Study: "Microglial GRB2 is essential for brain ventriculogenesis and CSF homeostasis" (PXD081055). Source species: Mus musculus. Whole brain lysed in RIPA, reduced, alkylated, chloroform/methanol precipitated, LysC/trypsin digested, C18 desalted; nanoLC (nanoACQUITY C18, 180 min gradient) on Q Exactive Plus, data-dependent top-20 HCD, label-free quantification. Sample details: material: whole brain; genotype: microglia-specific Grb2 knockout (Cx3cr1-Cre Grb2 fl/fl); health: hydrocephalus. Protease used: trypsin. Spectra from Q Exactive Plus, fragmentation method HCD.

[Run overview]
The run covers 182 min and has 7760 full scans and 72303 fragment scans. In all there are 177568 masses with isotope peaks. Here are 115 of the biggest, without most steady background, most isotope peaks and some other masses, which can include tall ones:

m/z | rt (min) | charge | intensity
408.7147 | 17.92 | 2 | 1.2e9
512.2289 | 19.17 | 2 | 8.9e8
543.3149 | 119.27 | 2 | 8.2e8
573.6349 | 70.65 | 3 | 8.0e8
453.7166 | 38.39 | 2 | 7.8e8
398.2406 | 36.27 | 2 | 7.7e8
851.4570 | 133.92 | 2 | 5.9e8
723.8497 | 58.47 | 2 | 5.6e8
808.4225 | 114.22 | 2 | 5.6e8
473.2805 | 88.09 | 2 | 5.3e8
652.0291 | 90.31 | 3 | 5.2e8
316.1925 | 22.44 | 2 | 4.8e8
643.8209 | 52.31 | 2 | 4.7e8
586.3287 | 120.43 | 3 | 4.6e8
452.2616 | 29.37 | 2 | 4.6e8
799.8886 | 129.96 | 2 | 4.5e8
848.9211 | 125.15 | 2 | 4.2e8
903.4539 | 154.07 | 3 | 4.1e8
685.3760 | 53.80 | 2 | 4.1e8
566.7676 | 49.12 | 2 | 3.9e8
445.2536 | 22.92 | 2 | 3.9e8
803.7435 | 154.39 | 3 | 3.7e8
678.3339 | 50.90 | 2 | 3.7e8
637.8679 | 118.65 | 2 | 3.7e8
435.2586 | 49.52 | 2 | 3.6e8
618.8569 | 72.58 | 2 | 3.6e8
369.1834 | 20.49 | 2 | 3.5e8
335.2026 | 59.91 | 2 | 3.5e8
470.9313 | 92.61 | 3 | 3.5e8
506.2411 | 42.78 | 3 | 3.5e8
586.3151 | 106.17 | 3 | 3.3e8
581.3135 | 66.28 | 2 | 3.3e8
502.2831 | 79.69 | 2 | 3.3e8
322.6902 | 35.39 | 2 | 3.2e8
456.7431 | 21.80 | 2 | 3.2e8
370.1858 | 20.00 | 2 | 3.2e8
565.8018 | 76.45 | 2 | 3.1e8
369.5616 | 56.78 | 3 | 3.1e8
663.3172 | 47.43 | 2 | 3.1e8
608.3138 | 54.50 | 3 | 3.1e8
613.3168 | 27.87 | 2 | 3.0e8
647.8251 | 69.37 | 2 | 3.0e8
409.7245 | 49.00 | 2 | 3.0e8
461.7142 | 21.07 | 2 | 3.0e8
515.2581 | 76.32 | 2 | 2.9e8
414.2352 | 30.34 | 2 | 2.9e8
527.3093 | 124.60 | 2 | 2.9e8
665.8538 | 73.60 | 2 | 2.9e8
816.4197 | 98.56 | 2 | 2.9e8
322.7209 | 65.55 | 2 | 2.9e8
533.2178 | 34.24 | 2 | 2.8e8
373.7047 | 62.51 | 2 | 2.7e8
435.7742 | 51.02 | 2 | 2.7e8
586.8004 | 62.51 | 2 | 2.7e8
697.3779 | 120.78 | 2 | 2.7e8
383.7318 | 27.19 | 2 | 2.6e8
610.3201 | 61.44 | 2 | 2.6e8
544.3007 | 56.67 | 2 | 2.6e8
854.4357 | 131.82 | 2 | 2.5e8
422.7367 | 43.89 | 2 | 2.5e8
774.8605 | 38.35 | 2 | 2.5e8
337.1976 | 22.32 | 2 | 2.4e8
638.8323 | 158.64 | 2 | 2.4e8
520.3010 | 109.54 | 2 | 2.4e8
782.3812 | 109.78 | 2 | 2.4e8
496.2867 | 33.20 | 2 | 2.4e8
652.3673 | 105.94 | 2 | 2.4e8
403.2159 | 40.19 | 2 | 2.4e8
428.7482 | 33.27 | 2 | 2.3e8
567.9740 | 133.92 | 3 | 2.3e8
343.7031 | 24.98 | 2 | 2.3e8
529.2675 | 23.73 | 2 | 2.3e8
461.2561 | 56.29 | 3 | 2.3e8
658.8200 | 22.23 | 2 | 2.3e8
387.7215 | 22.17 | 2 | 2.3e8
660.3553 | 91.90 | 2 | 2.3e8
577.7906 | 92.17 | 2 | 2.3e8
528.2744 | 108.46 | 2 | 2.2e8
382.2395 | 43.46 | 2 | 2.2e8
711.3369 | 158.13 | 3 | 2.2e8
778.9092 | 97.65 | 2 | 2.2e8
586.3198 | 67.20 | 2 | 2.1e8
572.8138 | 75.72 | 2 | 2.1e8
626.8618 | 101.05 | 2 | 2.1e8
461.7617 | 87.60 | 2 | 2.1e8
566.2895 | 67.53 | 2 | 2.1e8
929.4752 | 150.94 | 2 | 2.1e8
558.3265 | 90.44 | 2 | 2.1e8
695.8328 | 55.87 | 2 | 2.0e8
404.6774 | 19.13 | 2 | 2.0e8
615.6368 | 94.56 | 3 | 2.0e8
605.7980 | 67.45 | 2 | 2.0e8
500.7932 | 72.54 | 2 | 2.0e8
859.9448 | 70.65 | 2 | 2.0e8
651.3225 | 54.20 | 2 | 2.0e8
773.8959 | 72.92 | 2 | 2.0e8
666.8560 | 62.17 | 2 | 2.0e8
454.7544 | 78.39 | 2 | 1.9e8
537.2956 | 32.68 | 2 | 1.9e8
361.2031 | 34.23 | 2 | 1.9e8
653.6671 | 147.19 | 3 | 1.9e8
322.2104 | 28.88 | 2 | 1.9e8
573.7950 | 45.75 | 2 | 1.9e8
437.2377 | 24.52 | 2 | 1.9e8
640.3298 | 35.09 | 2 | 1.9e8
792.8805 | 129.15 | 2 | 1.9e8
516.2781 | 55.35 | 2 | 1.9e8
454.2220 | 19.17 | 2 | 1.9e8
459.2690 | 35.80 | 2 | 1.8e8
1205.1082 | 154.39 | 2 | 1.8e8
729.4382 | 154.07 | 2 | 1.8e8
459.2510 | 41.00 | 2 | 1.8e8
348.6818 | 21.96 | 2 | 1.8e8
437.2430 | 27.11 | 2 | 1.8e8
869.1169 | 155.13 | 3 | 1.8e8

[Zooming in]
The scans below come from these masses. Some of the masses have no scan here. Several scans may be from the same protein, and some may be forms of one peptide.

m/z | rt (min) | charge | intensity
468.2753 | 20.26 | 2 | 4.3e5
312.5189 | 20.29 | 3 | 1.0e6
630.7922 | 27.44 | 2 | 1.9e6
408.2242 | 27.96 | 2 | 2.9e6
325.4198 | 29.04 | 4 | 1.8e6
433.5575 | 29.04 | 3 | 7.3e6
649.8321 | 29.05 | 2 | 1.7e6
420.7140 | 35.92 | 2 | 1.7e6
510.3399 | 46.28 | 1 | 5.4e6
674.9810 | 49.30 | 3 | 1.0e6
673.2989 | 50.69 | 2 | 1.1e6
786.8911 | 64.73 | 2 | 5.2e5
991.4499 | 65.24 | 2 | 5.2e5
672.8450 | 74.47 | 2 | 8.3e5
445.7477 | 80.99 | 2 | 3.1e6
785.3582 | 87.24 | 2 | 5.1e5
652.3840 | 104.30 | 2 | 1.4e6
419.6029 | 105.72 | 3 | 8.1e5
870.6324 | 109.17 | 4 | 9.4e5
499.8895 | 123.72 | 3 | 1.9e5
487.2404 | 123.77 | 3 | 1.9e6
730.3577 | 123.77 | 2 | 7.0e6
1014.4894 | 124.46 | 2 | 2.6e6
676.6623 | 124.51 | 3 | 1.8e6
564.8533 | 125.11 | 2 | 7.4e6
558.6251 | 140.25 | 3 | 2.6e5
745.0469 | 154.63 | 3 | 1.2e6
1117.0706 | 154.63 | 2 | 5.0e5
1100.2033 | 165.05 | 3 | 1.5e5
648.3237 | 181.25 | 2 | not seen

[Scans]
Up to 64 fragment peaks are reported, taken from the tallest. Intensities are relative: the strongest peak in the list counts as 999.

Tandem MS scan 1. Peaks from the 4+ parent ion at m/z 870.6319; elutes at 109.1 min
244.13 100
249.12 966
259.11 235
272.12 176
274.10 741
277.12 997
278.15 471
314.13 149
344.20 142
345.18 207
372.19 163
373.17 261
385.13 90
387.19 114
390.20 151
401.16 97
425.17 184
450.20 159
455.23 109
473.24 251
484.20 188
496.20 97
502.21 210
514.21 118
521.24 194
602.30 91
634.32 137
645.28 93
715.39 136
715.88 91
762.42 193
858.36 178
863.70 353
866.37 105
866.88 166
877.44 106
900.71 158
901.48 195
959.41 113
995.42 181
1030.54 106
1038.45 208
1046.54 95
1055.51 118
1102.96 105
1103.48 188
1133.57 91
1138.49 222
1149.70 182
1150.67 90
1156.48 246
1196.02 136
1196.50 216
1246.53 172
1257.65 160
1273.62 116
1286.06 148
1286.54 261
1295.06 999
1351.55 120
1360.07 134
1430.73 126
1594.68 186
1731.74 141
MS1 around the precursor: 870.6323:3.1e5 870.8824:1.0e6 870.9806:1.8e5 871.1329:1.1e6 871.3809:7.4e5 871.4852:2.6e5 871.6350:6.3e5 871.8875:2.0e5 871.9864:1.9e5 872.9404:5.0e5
Ranked matches:
* EFITGDVEPTDAESAWHSENEEEDKLAGDMK [99%]
Assigned peaks: y2 = 278.15, y4 = 450.20, y5 = 521.24, y6 = 634.32, y8 = 877.44, y14 = 1594.68, y15 = 1731.74, y15 2+ = 866.37, y16 2+ = 959.41, y18 2+ = 1038.45, y19 2+ = 1102.96, y20 2+ = 1138.49, y22 2+ = 1246.53, y23 2+ = 1295.06, y23 3+ = 863.70, b2 = 277.12, b3 = 390.20, y23-H2O 2+ = 1286.06, y23-NH3 2+ = 1286.54, b2-H2O = 259.11, b3-H2O = 372.19, b4-H2O = 473.24, b6-H2O = 645.28, a2 = 249.12, internal-DK = 244.13, internal-GDV = 272.12, internal-TGD = 274.10, internal-PTD = 314.13, internal-EDK = 373.17, internal-ITGD = 387.19, internal-GDVE = 401.16, internal-EEDK = 502.21, internal-PTDAE = 514.21, y15 2+ isotope = 866.88

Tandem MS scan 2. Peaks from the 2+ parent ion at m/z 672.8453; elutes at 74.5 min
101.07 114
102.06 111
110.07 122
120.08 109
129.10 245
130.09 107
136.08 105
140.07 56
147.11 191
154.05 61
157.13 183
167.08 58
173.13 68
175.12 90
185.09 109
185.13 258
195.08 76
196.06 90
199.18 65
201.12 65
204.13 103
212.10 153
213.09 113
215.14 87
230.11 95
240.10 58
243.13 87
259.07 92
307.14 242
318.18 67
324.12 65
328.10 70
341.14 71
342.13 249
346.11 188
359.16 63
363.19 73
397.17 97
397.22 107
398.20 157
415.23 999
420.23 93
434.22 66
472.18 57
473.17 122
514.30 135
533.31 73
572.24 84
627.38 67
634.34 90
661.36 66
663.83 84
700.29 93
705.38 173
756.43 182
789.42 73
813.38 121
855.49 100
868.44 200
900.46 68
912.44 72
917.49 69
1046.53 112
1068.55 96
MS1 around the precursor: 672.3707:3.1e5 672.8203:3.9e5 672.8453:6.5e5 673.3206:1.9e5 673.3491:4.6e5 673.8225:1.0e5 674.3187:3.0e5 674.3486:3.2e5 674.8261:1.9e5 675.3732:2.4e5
Ranked matches:
* QTEMVELVPNGK [99%]
Assigned peaks: y1 = 147.11, y2 = 204.13, y3 = 318.18, y4 = 415.23, y5 = 514.30, y6 = 627.38, y7 = 756.43, y8 = 855.49, b2 = 230.11, b3 = 359.16, y1-H2O = 129.10, y1-NH3 = 130.09, y4-H2O = 397.22, y4-NH3 = 398.20, b2-H2O = 212.10, b2-NH3 = 213.09, b3-H2O = 341.14, b3-NH3 = 342.13, b4-H2O = 472.18, b4-NH3 = 473.17, b5-NH3 = 572.24, b6-H2O = 700.29, b7-H2O = 813.38, b8-H2O = 912.44, a1 = 101.07, precursor-H2O 2+ = 663.83, internal-EL-CO = 215.14, internal-EL = 243.13, Imm-E = 102.06
Another precursor seems to contribute: EM(ox)SLYASLASEK [z=2] - y3 = 363.19, y4 = 434.22, y6 = 634.34, y7 = 705.38, y8 = 868.44, y10 = 1068.55

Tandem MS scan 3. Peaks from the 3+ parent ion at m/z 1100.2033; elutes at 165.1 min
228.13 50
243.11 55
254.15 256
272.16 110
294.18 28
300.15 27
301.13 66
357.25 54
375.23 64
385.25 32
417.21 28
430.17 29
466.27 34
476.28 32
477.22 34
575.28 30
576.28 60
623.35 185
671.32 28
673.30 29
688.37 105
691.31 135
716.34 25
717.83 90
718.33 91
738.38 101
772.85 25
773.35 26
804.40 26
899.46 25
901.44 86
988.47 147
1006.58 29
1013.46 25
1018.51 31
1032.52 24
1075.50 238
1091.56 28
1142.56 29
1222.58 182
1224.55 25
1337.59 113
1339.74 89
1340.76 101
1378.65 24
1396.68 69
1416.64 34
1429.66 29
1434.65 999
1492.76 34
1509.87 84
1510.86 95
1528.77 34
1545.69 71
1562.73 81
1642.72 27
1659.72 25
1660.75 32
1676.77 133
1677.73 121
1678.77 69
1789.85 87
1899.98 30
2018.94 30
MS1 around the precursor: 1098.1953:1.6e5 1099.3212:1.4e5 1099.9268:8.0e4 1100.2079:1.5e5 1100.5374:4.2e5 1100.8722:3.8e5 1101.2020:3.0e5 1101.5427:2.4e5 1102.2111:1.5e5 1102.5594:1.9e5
Ranked matches:
* GTLLYGTPTMFVDILNQPDFSSYDFTSIR [99%]
Assigned peaks: y3 = 375.23, y4 = 476.28, y5 = 623.35, y6 = 738.38, y7 = 901.44, y8 = 988.47, y9 = 1075.50, y10 = 1222.58, y11 = 1337.59, y12 = 1434.65, y12 2+ = 717.83, y13 = 1562.73, y14 = 1676.77, y15 = 1789.85, b3 = 272.16, b4 = 385.25, b13 = 1396.68, y12-H2O = 1416.64, y13-NH3 = 1545.69, y13-H2O 2+ = 772.85, y13-NH3 2+ = 773.35, y14-NH3 = 1659.72, b3-H2O = 254.15, b7-H2O = 688.37, b13-H2O = 1378.65, a4 = 357.25, internal-LN = 228.13, internal-NQ = 243.11, internal-TPT = 300.15, internal-PTMF = 477.22, internal-PTMFV = 576.28, internal-PTMFVD = 691.31, y12 2+ isotope = 718.33

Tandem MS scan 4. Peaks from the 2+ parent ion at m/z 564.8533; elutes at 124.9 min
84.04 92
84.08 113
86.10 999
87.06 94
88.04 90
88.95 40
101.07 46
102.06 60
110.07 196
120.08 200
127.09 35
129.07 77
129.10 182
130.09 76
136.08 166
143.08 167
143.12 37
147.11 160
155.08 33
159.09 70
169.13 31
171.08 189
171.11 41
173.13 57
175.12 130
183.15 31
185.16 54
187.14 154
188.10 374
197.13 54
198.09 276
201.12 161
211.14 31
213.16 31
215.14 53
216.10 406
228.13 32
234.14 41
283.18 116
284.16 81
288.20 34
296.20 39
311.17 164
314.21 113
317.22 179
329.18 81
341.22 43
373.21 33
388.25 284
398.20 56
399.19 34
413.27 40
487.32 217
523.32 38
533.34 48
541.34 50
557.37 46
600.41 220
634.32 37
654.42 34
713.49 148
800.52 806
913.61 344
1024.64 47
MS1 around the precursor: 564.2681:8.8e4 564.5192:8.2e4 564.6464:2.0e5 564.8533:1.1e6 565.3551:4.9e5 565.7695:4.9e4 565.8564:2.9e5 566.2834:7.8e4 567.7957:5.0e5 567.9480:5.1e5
Ranked matches:
* NTISLLVAGLK [99%]
Assigned peaks: y1 = 147.11, y3 = 317.22, y4 = 388.25, y5 = 487.32, y6 = 600.41, y7 = 713.49, y8 = 800.52, y9 = 913.61, b2 = 216.10, b3 = 329.18, y1-H2O = 129.10, y1-NH3 = 130.09, b2-H2O = 198.09, b3-H2O = 311.17, b4-H2O = 398.20, b4-NH3 = 399.19, a1 = 87.06, a2 = 188.10, internal-AG-CO = 101.07, internal-AG = 129.07, internal-VA-CO = 143.12, internal-VA = 171.11, internal-IS-CO = 173.13, internal-LV-CO = 185.16, internal-TI-CO = 187.14, internal-TI-H2O = 197.13, internal-IS = 201.12, internal-LV = 213.16, internal-TI = 215.14, internal-VAG = 228.13, internal-ISL-H2O = 296.20, internal-ISL = 314.21, internal-LVAG = 341.22, internal-SLLV = 413.27, Imm-K-NH3 = 84.08, Imm-L/I = 86.10

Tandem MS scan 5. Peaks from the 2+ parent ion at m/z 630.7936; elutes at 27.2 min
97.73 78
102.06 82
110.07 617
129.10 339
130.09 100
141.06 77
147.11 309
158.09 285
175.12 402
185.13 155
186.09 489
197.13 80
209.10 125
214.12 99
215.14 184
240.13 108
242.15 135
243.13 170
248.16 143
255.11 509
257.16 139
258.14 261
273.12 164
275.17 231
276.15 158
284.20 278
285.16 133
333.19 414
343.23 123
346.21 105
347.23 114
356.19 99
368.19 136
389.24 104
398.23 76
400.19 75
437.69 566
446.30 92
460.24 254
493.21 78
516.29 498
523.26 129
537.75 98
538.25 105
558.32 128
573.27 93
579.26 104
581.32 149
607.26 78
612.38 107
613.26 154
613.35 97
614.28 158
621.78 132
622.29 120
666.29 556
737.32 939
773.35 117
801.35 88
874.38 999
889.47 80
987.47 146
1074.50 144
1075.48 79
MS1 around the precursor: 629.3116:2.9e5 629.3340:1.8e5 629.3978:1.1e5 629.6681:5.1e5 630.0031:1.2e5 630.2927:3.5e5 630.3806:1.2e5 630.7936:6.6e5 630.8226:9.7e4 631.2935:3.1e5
Ranked matches:
* NASIHASMDSAR with an M+1 precursor [90%]
* (pyro)-QLMHNGHPSEK [5%]
Assigned peaks for the leading candidate: y1 = 175.12, y3 = 333.19, y6 = 666.29, y7 = 737.32, y8 = 874.38, y8 2+ = 437.69, y9 = 987.47, y10 = 1074.50, y10 2+ = 537.75, y11 2+ = 573.27, b2 = 186.09, b3 = 273.12, b5 = 523.26, b3-H2O = 255.11, b4-H2O = 368.19, a2 = 158.09, precursor-NH3 2+ = 621.78, internal-HA = 209.10, Imm-H = 110.07, y10 2+ isotope = 538.25

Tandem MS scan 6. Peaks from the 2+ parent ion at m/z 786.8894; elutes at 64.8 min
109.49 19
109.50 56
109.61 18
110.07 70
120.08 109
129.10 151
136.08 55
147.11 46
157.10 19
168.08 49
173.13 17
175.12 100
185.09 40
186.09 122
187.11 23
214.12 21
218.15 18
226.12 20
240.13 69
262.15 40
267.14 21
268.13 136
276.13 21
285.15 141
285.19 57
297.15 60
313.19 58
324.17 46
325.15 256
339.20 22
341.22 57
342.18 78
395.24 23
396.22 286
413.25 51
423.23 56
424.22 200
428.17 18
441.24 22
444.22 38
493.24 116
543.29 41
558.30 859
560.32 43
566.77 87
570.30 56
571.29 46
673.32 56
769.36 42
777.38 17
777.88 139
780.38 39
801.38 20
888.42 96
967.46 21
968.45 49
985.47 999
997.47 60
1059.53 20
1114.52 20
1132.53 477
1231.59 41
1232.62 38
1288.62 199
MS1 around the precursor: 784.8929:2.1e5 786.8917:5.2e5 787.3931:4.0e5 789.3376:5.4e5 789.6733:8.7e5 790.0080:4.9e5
Ranked matches:
* QGVGVFPSQDPAQSR [99%]
Assigned peaks: y1 = 175.12, y2 = 262.15, y5 = 558.30, y6 = 673.32, y7 = 801.38, y8 = 888.42, y9 = 985.47, y9 2+ = 493.24, y10 = 1132.53, y10 2+ = 566.77, y11 = 1231.59, y12 = 1288.62, b2 = 186.09, b3 = 285.15, b4 = 342.18, b5 = 441.24, y4-NH3 = 444.22, y9-H2O = 967.46, y10-H2O = 1114.52, b2-H2O = 168.08, b3-H2O = 267.14, b3-NH3 = 268.13, b4-H2O = 324.17, b4-NH3 = 325.15, b5-H2O = 423.23, b5-NH3 = 424.22, b6-H2O = 570.30, b10-H2O = 997.47, a5 = 413.25, precursor-H2O 2+ = 777.88, internal-GV-CO = 129.10, internal-GV = 157.10, internal-PS = 185.09, internal-GVG = 214.12, internal-PAQ = 297.15, internal-GVGV = 313.19, internal-PSQD = 428.17, Imm-F = 120.08

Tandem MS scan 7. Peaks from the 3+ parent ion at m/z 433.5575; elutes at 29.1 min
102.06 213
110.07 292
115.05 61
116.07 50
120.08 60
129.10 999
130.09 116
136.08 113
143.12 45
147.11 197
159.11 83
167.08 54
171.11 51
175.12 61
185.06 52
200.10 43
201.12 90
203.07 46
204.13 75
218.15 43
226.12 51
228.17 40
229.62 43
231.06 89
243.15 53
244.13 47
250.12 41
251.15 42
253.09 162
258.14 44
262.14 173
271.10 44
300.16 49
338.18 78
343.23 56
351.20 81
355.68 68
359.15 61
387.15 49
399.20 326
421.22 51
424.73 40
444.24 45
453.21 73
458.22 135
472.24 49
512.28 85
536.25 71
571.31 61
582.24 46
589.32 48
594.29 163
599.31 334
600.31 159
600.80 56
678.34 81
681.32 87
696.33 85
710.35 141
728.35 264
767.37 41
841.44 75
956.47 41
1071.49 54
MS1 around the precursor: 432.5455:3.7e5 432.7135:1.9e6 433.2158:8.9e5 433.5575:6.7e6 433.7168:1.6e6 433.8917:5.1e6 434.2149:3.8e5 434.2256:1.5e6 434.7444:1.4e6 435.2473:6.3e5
Ranked matches:
* VKDDIESLHDK [99%]
Assigned peaks: y1 = 147.11, y2 = 262.14, y3 = 399.20, y3 2+ = 200.10, y4 = 512.28, y5 = 599.31, y5 2+ = 300.16, y6 = 728.35, y7 = 841.44, y7 2+ = 421.22, y8 = 956.47, y9 = 1071.49, y9 2+ = 536.25, b2 = 228.17, b4 = 458.22, b4 2+ = 229.62, b5 = 571.31, y1-H2O = 129.10, y1-NH3 = 130.09, y2-H2O = 244.13, y6-H2O = 710.35, y6-H2O 2+ = 355.68, internal-SL = 201.12, internal-DD-CO = 203.07, internal-DD = 231.06, internal-LH = 251.15, internal-HD = 253.09, internal-SLH = 338.18, internal-KDD = 359.15, internal-SLHD = 453.21, internal-KDDI = 472.24, Imm-E = 102.06, Imm-H = 110.07

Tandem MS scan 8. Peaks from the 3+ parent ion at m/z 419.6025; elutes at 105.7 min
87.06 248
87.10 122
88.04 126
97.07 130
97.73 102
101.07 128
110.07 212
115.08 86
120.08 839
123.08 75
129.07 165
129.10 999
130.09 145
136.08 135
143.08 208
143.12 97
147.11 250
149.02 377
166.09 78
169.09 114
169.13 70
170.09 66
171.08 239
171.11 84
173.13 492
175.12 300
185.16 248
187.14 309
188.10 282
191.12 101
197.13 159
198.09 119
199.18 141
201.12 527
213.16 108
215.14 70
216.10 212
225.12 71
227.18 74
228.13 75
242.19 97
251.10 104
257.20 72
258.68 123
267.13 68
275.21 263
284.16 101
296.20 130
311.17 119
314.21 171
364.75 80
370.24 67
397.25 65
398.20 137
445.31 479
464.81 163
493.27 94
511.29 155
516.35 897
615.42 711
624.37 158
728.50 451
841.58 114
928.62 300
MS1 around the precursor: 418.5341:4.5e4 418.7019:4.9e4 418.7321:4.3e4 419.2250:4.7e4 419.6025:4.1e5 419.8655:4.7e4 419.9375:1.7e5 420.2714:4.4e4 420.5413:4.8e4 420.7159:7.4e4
Compared with scan 4, this peptide measures about 128.09 Da heavier. The peaks in common include that scan's b2 and y1. Moved by the same mass: that scan's y3 to 445.31 (y4 here), y4 to 516.35 (y5 here), y5 to 615.42 (y6 here), y6 to 728.50 (y7 here), y7 to 841.58 (y8 here).
Ranked matches:
* NTISLLVAGLKK [99%]
Assigned peaks: y1 = 147.11, y2 = 275.21, y4 = 445.31, y5 = 516.35, y5 2+ = 258.68, y6 = 615.42, y7 = 728.50, y7 2+ = 364.75, y8 = 841.58, y9 = 928.62, y9 2+ = 464.81, b2 = 216.10, y1-H2O = 129.10, y1-NH3 = 130.09, y2-H2O = 257.20, b2-H2O = 198.09, b3-H2O = 311.17, b4-H2O = 398.20, b5-H2O = 511.29, b6-H2O = 624.37, a1 = 87.06, a2 = 188.10, internal-AG-CO = 101.07, internal-AG = 129.07, internal-VA-CO = 143.12, internal-VA = 171.11, internal-IS-CO = 173.13, internal-LV-CO = 185.16, internal-TI-CO = 187.14, internal-TI-H2O = 197.13, internal-LL-CO = 199.18, internal-IS = 201.12, internal-LV = 213.16, internal-TI = 215.14, internal-LL = 227.18, internal-VAG = 228.13, internal-LK = 242.19, internal-ISL-H2O = 296.20, internal-ISL = 314.21, internal-AGLK = 370.24

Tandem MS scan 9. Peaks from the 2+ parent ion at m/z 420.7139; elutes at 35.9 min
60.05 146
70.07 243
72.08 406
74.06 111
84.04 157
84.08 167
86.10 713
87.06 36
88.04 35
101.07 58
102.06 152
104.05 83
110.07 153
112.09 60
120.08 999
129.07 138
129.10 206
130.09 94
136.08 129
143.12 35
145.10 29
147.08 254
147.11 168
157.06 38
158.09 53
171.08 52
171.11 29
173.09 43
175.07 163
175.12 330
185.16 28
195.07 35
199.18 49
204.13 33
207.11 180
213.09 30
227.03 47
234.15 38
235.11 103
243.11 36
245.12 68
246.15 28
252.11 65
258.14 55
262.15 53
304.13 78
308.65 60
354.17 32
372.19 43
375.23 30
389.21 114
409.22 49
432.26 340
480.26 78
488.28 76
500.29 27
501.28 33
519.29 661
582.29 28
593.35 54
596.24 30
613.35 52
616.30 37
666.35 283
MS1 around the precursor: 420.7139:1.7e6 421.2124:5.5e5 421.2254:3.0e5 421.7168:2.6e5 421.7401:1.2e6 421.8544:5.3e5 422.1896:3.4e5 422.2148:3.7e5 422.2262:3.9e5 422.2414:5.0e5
Ranked matches:
* SSFSGISR [99%]
Assigned peaks: y1 = 175.12, y2 = 262.15, y3 = 375.23, y4 = 432.26, y5 = 519.29, y6 = 666.35, b2 = 175.07, y1-NH3 = 158.09, y2-NH3 = 245.12, y5-H2O = 501.28, b2-H2O = 157.06, b3-H2O = 304.13, a1 = 60.05, a2 = 147.08, internal-GI-CO = 143.12, internal-GI = 171.11, internal-SF-CO = 207.11, internal-SF = 235.11, internal-SGI = 258.14, Imm-L/I = 86.10, Imm-R-NH3 = 112.09, Imm-F = 120.08

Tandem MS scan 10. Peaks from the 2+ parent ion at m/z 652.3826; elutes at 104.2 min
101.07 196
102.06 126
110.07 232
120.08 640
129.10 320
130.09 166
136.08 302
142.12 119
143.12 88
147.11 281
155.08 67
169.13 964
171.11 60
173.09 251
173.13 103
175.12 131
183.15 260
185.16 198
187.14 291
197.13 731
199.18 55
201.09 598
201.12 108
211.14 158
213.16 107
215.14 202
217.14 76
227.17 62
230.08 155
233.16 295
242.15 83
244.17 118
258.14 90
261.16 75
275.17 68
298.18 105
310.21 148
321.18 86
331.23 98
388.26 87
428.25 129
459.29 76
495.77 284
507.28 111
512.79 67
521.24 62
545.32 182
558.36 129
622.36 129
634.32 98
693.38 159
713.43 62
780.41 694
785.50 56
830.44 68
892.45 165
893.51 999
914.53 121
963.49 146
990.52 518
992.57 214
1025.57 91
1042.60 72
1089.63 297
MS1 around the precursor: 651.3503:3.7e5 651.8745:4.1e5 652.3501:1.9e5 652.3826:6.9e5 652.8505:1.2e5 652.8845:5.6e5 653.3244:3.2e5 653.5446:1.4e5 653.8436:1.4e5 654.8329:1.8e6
Ranked matches:
* ITPVLSAYQALK [99%]
Assigned peaks: y1 = 147.11, y3 = 331.23, y4 = 459.29, y5 = 622.36, y8 = 893.51, y9 = 992.57, y10 = 1089.63, y10 2+ = 545.32, b2 = 215.14, y1-H2O = 129.10, y1-NH3 = 130.09, b2-H2O = 197.13, a2 = 187.14, internal-TPV = 298.18, internal-PVL = 310.21, Imm-Q = 101.07, Imm-Y = 136.08

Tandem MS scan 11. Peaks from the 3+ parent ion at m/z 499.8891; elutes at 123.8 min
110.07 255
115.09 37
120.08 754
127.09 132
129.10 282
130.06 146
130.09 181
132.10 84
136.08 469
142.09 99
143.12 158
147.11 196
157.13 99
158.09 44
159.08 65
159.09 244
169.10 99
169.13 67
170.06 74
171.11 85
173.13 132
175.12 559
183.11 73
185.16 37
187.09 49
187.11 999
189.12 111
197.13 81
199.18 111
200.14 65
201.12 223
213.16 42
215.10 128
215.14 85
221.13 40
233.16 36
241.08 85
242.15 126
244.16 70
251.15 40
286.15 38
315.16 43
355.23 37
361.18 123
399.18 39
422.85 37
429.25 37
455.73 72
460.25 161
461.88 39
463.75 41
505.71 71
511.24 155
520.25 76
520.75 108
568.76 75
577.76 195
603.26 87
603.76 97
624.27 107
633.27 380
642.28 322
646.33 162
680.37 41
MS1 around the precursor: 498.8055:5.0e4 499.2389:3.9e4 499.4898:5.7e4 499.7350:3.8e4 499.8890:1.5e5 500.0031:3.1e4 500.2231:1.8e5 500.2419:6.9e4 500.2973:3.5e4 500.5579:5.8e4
Ranked matches: unassigned

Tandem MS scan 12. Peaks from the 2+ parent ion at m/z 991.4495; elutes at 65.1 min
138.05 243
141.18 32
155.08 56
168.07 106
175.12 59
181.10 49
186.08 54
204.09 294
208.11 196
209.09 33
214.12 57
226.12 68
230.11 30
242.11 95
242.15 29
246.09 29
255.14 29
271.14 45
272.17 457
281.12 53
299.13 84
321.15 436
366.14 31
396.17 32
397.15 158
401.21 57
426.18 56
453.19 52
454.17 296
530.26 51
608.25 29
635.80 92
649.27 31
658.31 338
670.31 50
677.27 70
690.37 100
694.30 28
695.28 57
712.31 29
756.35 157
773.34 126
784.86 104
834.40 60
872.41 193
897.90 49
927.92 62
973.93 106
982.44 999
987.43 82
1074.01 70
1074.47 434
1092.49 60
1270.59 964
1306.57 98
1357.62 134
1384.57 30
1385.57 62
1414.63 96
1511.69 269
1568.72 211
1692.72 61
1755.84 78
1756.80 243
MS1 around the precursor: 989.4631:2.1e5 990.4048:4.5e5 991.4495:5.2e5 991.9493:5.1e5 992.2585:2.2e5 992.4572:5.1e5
Ranked matches:
* QPGMGPGSPVSDVDQEEPR [99%]
Assigned peaks: y1 = 175.12, y2 = 272.17, y3 = 401.21, y4 = 530.26, y5 = 658.31, y6 = 773.34, y7 = 872.41, y8 = 987.43, y9 = 1074.47, y11 = 1270.59, y11 2+ = 635.80, y12 = 1357.62, y13 = 1414.63, y14 = 1511.69, y14 2+ = 756.35, y15 = 1568.72, y15 2+ = 784.86, b2 = 226.12, b8 = 712.31, y12-H2O 2+ = 670.31, b2-H2O = 208.11, b2-NH3 = 209.09, b4-H2O = 396.17, b4-NH3 = 397.15, b5-H2O = 453.19, b5-NH3 = 454.17, b7-NH3 = 608.25, b8-H2O = 694.30, b8-NH3 = 695.28, b14-H2O = 1306.57, b17-H2O = 1692.72, a3 = 255.14, precursor-H2O 2+ = 982.44, internal-PG = 155.08, internal-PGS = 242.11, internal-GMG = 246.09, internal-GPGS = 299.13

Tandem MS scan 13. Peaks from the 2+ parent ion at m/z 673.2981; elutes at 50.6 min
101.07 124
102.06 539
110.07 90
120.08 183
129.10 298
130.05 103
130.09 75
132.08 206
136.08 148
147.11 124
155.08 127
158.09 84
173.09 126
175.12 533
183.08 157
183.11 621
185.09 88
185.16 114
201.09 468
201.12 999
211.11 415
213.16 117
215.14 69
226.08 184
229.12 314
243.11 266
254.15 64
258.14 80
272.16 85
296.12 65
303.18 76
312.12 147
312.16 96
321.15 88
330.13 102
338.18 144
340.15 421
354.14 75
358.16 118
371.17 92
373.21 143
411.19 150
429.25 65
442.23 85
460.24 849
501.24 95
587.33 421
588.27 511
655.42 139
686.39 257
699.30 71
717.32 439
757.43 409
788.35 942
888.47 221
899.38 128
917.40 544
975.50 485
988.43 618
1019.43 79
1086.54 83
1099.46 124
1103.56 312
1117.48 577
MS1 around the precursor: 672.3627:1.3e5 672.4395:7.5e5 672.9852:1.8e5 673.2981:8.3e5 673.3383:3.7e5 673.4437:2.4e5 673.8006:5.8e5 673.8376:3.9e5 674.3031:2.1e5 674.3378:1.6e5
Ranked matches:
* EVEAEAESYYR [99%]
Assigned peaks: y1 = 175.12, y2 = 338.18, y3 = 501.24, y4 = 588.27, y5 = 717.32, y6 = 788.35, y7 = 917.40, y8 = 988.43, y9 = 1117.48, b2 = 229.12, b3 = 358.16, y1-NH3 = 158.09, y2-NH3 = 321.15, y5-H2O = 699.30, y7-H2O = 899.38, y9-H2O = 1099.46, b2-H2O = 211.11, b3-H2O = 340.15, b4-H2O = 411.19, a1 = 102.06, a2 = 201.12, internal-EA-CO = 173.09, internal-EA-H2O = 183.08, internal-EA = 201.09, internal-EAE-H2O = 312.12, internal-EAE = 330.13, Imm-Y = 136.08

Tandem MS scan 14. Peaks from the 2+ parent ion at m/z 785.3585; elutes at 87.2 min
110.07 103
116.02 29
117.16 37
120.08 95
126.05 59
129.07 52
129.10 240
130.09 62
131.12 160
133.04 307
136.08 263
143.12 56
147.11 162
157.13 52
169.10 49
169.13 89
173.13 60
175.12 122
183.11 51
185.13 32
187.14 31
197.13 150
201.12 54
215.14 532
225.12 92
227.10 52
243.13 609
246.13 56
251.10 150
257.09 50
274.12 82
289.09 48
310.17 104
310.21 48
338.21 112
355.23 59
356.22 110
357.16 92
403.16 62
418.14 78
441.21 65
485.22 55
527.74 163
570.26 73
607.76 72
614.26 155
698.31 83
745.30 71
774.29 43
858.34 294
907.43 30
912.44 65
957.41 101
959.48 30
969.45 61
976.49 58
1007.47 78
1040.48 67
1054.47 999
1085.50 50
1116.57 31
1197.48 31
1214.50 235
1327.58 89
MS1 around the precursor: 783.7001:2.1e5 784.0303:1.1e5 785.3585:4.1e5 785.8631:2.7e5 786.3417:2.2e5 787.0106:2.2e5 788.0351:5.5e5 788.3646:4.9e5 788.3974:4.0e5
Ranked matches:
* ELLC(cam)PVC(cam)QEMYK [99%]
Assigned peaks: y1 = 147.11, y2 = 310.17, y3 = 441.21, y4 = 570.26, y5 = 698.31, y6 = 858.34, y7 = 957.41, y8 = 1054.47, y8 2+ = 527.74, y9 = 1214.50, y9 2+ = 607.76, y10 = 1327.58, b2 = 243.13, b3 = 356.22, y1-H2O = 129.10, y1-NH3 = 130.09, b2-H2O = 225.12, a2 = 215.14, internal-PV-CO = 169.13, internal-PV = 197.13, internal-LC(cam)-CO = 246.13, internal-LC(cam) = 274.12, internal-C(cam)Q = 289.09, internal-C(cam)PV = 357.16, internal-C(cam)QE = 418.14, internal-PVC(cam)Q = 485.22, internal-PVC(cam)QE = 614.26, internal-PVC(cam)QEM = 745.30, Imm-C(cam) = 133.04, Imm-Y = 136.08

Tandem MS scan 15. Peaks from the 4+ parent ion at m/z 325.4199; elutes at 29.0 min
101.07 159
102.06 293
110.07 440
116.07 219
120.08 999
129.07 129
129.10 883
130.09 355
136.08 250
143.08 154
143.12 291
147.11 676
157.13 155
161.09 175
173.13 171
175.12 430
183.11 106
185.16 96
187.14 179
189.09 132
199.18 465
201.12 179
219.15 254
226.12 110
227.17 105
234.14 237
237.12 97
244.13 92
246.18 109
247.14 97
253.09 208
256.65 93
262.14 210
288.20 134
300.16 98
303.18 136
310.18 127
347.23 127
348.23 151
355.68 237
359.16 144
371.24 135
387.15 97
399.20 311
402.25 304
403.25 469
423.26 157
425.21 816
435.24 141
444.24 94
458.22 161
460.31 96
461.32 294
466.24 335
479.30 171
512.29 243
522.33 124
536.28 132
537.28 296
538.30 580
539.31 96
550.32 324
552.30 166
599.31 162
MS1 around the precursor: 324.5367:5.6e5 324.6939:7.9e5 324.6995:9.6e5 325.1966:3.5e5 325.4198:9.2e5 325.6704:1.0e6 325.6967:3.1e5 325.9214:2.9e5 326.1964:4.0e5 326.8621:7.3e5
The same neutral mass as scan 7, at another charge and at about the same time. Recurring here: scan 7's b4, y1, y2, y3, y5 and y5 2+.
Ranked matches:
* VKDDIESLHDK [99%]
Assigned peaks: y1 = 147.11, y2 = 262.14, y3 = 399.20, y4 2+ = 256.65, y5 = 599.31, y5 2+ = 300.16, b4 = 458.22, y1-H2O = 129.10, y1-NH3 = 130.09, y2-H2O = 244.13, y6-H2O 2+ = 355.68, Imm-E = 102.06, Imm-H = 110.07

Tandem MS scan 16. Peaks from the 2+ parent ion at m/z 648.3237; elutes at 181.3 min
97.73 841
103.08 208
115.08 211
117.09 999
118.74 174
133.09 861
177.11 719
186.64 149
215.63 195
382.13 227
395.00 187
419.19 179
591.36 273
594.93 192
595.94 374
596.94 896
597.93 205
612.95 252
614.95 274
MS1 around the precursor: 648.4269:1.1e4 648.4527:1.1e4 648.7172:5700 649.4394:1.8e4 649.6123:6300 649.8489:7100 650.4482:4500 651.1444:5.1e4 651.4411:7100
Ranked matches:
* EVAGTRVYDER with an M+1 precursor [25%]
Assigned peaks: y3 = 419.19

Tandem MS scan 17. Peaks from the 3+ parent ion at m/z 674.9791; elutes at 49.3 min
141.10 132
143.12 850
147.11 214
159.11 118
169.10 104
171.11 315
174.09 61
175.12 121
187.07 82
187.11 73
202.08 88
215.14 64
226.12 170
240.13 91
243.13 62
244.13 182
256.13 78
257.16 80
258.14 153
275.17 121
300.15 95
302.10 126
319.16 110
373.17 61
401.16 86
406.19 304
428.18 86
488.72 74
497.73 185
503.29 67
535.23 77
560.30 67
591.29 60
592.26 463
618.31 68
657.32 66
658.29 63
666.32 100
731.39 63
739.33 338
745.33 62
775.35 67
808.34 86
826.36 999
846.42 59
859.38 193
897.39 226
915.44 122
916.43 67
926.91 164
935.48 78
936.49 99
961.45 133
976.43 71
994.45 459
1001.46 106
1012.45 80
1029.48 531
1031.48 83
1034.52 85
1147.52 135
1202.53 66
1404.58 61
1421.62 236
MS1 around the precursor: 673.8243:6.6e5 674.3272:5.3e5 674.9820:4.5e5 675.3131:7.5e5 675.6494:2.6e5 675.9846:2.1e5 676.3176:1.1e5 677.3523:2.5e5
Ranked matches:
* GISTDKPSENPASFGESGDK [99%]
Assigned peaks: y1 = 147.11, y3 = 319.16, y4 = 406.19, y5 = 535.23, y6 = 592.26, y7 = 739.33, y8 = 826.36, y9 = 897.39, y10 = 994.45, y10 2+ = 497.73, y14 = 1421.62, y15 2+ = 775.35, y18 2+ = 926.91, b2 = 171.11, b3 = 258.14, b9 = 915.44, b10 = 1029.48, y2-H2O = 244.13, y10-H2O = 976.43, y10-H2O 2+ = 488.72, y14-NH3 = 1404.58, b3-H2O = 240.13, a2 = 143.12, internal-PA-CO = 141.10, internal-PA = 169.10, internal-GE = 187.07, internal-PAS = 256.13, internal-PSEN = 428.18

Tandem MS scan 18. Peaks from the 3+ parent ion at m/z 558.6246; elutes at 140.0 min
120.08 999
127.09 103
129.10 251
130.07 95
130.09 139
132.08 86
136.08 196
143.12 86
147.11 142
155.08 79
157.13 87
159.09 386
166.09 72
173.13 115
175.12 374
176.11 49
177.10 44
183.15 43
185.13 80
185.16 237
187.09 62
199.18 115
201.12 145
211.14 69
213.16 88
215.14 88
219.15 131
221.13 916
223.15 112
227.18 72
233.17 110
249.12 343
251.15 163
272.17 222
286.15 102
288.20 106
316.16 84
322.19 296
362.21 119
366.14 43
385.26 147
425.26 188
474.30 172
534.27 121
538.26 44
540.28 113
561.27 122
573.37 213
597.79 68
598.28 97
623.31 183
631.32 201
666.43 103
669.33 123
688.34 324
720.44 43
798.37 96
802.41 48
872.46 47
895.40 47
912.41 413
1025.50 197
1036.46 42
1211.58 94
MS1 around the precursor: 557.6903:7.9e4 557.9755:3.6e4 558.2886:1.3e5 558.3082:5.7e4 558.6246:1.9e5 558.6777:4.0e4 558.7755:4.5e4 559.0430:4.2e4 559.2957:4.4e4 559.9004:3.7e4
Ranked matches:
* LADNFIQALGPPDFR [99%]
Assigned peaks: y1 = 175.12, y2 = 322.19, y4 = 534.27, y5 = 631.32, y5 2+ = 316.16, y6 = 688.34, y8 = 872.46, b2 = 185.13, b5 = 561.27, b7 = 802.41, a2 = 157.13, Imm-F = 120.08

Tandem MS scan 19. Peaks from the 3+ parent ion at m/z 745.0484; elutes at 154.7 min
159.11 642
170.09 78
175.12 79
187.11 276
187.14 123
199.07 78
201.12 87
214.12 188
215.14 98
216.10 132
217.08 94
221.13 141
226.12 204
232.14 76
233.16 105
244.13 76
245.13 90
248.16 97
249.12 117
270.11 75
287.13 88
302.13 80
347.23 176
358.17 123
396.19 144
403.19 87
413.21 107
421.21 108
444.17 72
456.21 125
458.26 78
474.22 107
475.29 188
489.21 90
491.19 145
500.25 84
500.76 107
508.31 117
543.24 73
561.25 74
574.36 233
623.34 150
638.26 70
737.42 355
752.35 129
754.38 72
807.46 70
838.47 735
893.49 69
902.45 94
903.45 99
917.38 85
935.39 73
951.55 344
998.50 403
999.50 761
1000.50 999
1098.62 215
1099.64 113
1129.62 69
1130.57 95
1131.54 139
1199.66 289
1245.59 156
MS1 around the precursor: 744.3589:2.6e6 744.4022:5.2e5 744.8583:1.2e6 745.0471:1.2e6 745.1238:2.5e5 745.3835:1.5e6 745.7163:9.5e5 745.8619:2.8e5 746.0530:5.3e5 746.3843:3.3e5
Ranked matches:
* SVDTASTSDAVTFITYVQSLK [99%]
Assigned peaks: y3 = 347.23, y4 = 475.29, y5 = 574.36, y6 = 737.42, y7 = 838.47, y8 = 951.55, y9 = 1098.62, y10 = 1199.66, b2 = 187.11, b3 = 302.13, b4 = 403.19, b5 = 474.22, b6 = 561.25, b10 = 935.39, y4-NH3 = 458.26, b5-H2O = 456.21, b6-H2O = 543.24, b10-H2O = 917.38, a2 = 159.11

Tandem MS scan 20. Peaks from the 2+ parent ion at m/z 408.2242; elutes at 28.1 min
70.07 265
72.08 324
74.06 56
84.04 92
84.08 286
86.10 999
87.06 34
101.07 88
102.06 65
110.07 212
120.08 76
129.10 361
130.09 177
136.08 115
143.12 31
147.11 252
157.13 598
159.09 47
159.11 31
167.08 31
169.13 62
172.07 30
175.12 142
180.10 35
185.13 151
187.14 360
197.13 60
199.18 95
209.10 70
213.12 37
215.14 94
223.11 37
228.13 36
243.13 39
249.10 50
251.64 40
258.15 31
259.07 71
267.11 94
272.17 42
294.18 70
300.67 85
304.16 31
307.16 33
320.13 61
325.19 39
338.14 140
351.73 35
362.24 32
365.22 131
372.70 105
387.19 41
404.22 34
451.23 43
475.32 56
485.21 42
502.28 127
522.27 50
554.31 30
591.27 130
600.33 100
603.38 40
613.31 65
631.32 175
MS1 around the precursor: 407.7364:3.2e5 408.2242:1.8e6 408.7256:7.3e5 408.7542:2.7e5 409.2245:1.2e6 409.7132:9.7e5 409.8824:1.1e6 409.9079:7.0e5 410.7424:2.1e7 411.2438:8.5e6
Ranked matches:
* ALEHAFK [99%]
Assigned peaks: y1 = 147.11, y2 = 294.18, y3 = 365.22, y4 = 502.28, y4 2+ = 251.64, y5 = 631.32, y6 2+ = 372.70, b2 = 185.13, b4 = 451.23, b5 = 522.27, y1-H2O = 129.10, y1-NH3 = 130.09, y5-H2O = 613.31, y5-H2O 2+ = 307.16, a2 = 157.13, internal-HA = 209.10, internal-LE-CO = 215.14, internal-LE = 243.13, internal-EH-H2O = 249.10, internal-EH = 267.11, internal-EHA-H2O = 320.13, internal-EHA = 338.14, internal-EHAF = 485.21, Imm-E-H2O = 84.04, Imm-K-NH3 = 84.08, Imm-L/I = 86.10, Imm-E = 102.06, Imm-H = 110.07, Imm-F = 120.08

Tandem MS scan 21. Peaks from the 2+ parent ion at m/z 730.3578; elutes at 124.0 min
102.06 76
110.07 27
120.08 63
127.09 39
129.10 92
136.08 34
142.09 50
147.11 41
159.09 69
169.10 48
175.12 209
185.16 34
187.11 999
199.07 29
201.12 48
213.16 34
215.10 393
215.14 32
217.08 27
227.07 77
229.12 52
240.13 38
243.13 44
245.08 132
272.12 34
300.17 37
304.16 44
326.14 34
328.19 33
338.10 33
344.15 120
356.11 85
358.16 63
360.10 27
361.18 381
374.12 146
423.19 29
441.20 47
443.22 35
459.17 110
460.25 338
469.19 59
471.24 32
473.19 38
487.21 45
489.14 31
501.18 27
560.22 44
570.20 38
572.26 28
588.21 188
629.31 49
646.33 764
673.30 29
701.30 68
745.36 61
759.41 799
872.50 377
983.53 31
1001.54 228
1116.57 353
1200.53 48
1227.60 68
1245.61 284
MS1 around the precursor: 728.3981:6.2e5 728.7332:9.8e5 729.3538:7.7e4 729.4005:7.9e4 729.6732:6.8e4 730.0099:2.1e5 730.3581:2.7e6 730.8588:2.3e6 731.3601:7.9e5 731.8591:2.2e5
Ranked matches:
* DVEDEILWVGER [99%]
Assigned peaks: y1 = 175.12, y2 = 304.16, y3 = 361.18, y4 = 460.25, y5 = 646.33, y6 = 759.41, y7 = 872.50, y8 = 1001.54, y9 = 1116.57, y10 = 1245.61, b2 = 215.10, b3 = 344.15, b4 = 459.17, b5 = 588.21, b6 = 701.30, y4-NH3 = 443.22, y5-NH3 = 629.31, y8-H2O = 983.53, y10-H2O = 1227.60, b5-H2O = 570.20, a2 = 187.11, a5 = 560.22, a6 = 673.30, internal-VE-CO = 201.12, internal-EI-CO = 215.14, internal-ED-CO = 217.08, internal-ED-H2O = 227.07, internal-VE = 229.12, internal-EI = 243.13, internal-ED = 245.08, internal-LW = 300.17, internal-EDE-H2O = 356.11, internal-DEI = 358.16, internal-EDE = 374.12, internal-DEIL = 471.24, internal-VEDE = 473.19, internal-EDEI = 487.21, Imm-E = 102.06, Imm-W = 159.09

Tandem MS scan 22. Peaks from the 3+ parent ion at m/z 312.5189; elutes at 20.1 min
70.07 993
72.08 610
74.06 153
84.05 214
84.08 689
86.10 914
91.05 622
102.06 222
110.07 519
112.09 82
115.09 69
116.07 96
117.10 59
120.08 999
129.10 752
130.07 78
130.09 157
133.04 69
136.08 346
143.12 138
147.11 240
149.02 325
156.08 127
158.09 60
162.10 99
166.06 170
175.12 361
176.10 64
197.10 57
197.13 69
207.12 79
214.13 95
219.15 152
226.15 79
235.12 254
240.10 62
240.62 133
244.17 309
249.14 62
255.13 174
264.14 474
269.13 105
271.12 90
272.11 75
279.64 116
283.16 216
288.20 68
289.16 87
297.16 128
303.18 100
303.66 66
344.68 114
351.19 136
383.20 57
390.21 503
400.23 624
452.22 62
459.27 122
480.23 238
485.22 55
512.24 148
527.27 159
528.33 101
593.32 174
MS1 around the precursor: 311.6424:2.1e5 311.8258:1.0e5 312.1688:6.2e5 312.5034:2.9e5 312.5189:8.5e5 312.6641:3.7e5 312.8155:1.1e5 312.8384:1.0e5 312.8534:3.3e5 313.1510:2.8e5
Ranked matches:
* GRHEIVPK [99%]
Assigned peaks: y1 = 147.11, y1 2+ = 74.06, y2 = 244.17, b2 = 214.13, b3 = 351.19, b3 2+ = 176.10, b4 = 480.23, b4 2+ = 240.62, b5 = 593.32, b5 2+ = 297.16, y1-H2O = 129.10, y1-NH3 = 130.09, y2-H2O = 226.15, b2-NH3 = 197.10, Imm-P = 70.07, Imm-V = 72.08, Imm-E-H2O = 84.05, Imm-K-NH3 = 84.08, Imm-L/I = 86.10, Imm-E = 102.06, Imm-H = 110.07, Imm-R-NH3 = 112.09

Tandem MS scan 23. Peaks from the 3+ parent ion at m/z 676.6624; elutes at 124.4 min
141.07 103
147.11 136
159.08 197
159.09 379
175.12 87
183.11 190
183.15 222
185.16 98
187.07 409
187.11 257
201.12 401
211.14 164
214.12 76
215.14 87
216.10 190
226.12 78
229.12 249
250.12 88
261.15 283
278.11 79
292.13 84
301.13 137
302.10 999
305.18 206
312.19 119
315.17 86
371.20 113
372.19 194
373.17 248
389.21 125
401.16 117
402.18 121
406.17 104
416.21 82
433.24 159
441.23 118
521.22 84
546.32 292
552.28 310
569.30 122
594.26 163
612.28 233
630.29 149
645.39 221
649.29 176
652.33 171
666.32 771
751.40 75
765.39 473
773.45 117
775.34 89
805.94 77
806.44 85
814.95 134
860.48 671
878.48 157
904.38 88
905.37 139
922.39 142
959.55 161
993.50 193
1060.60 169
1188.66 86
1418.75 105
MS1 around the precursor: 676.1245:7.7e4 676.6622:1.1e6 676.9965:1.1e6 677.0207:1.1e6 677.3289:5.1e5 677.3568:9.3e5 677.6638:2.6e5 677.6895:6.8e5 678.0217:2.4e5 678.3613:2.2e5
Ranked matches:
* EVWNTYELDLVNYQNK [99%]
Assigned peaks: y1 = 147.11, y2 = 261.15, y3 = 389.21, y4 = 552.28, y5 = 666.32, y6 = 765.39, y7 = 878.48, y8 = 993.50, b2 = 229.12, b5 = 630.29, b7 = 922.39, y3-H2O = 371.20, y3-NH3 = 372.19, y5-NH3 = 649.29, b5-H2O = 612.28, b6-H2O = 775.34, b7-H2O = 904.38, b7-NH3 = 905.37, a2 = 201.12, internal-WNT = 402.18, internal-NYQ = 406.17, internal-YELD = 521.22, Imm-W = 159.09
Another precursor seems to contribute: GEDVPLTEQTVSQVLQSAK [z=3] - b2 = 187.07, b3 = 302.10, y3 = 305.18, b4 = 401.16, y4 = 433.24, y5 = 546.32, y6 = 645.39, y7 = 773.45, y8 = 860.48, y9 = 959.55, y10 = 1060.60, y11 = 1188.66, y13 = 1418.75

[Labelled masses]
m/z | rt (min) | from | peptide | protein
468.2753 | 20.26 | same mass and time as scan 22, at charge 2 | GRHEIVPK | Psma3
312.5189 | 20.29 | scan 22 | GRHEIVPK | Psma3
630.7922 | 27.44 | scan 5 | NASIHASMDSAR with an M+1 precursor | Plppr4
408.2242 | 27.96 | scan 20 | ALEHAFK | Dync1h1
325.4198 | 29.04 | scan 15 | VKDDIESLHDK | Dync1h1
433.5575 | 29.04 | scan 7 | VKDDIESLHDK | Dync1h1
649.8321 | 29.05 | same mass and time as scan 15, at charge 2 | VKDDIESLHDK | Dync1h1
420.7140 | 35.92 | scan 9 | SSFSGISR | Fam131b
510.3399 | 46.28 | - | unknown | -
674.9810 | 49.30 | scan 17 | GISTDKPSENPASFGESGDK | Synrg
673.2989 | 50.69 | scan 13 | EVEAEAESYYR | Plppr3
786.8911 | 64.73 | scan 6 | QGVGVFPSQDPAQSR | a variant or close relative of Synrg
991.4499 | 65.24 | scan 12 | QPGMGPGSPVSDVDQEEPR | Plppr3
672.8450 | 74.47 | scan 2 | QTEMVELVPNGK | Slc38a3
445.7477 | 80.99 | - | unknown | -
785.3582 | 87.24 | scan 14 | ELLC(cam)PVC(cam)QEMYK | Trim46
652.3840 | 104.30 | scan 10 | ITPVLSAYQALK | Trim46
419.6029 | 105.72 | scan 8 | NTISLLVAGLKK | Dync1h1
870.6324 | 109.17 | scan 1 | EFITGDVEPTDAESAWHSENEEEDKLAGDMK | Nap1l4
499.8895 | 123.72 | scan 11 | unknown | -
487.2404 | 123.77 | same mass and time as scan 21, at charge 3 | DVEDEILWVGER | Sptbn1
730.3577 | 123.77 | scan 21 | DVEDEILWVGER | Sptbn1
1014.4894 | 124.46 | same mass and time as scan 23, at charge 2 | EVWNTYELDLVNYQNK | Dync1h1
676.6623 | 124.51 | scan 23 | EVWNTYELDLVNYQNK | Dync1h1
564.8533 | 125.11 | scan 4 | NTISLLVAGLK | Dync1h1
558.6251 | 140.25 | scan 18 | LADNFIQALGPPDFR | Lrfn4
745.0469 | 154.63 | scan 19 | SVDTASTSDAVTFITYVQSLK | Dync1h1
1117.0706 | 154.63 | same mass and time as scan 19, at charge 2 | SVDTASTSDAVTFITYVQSLK | Dync1h1
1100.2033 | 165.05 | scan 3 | GTLLYGTPTMFVDILNQPDFSSYDFTSIR | Acsf2
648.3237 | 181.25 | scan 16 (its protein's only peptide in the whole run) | EVAGTRVYDER with an M+1 precursor (only a guess) | Smc3, if the peptide is right (rests on one peptide)

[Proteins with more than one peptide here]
- Scans 4, 7, 8, 15, 19, 20 and 23: 6 peptides of Cytoplasmic dynein 1 heavy chain 1 (Dync1h1, Q9JHU4). These scans cover residues 610-620, 797-808, 1155-1175, 1466-1481 and 2434-2440 of its 4644 residues.
- Scans 6 and 17: 2 peptides of Synergin gamma (Synrg, Q5SV85) or of its close relatives.
- Scans 10 and 14: 2 peptides of Tripartite motif-containing protein 46 (Trim46, Q7TNM2). These scans cover residues 30-41 and 260-271 of its 759 residues.
- Scans 12 and 13: 2 peptides of Phospholipid phosphatase-related protein type 3 (Plppr3, Q7TPB0). These scans cover residues 634-652 and 697-707 of its 716 residues.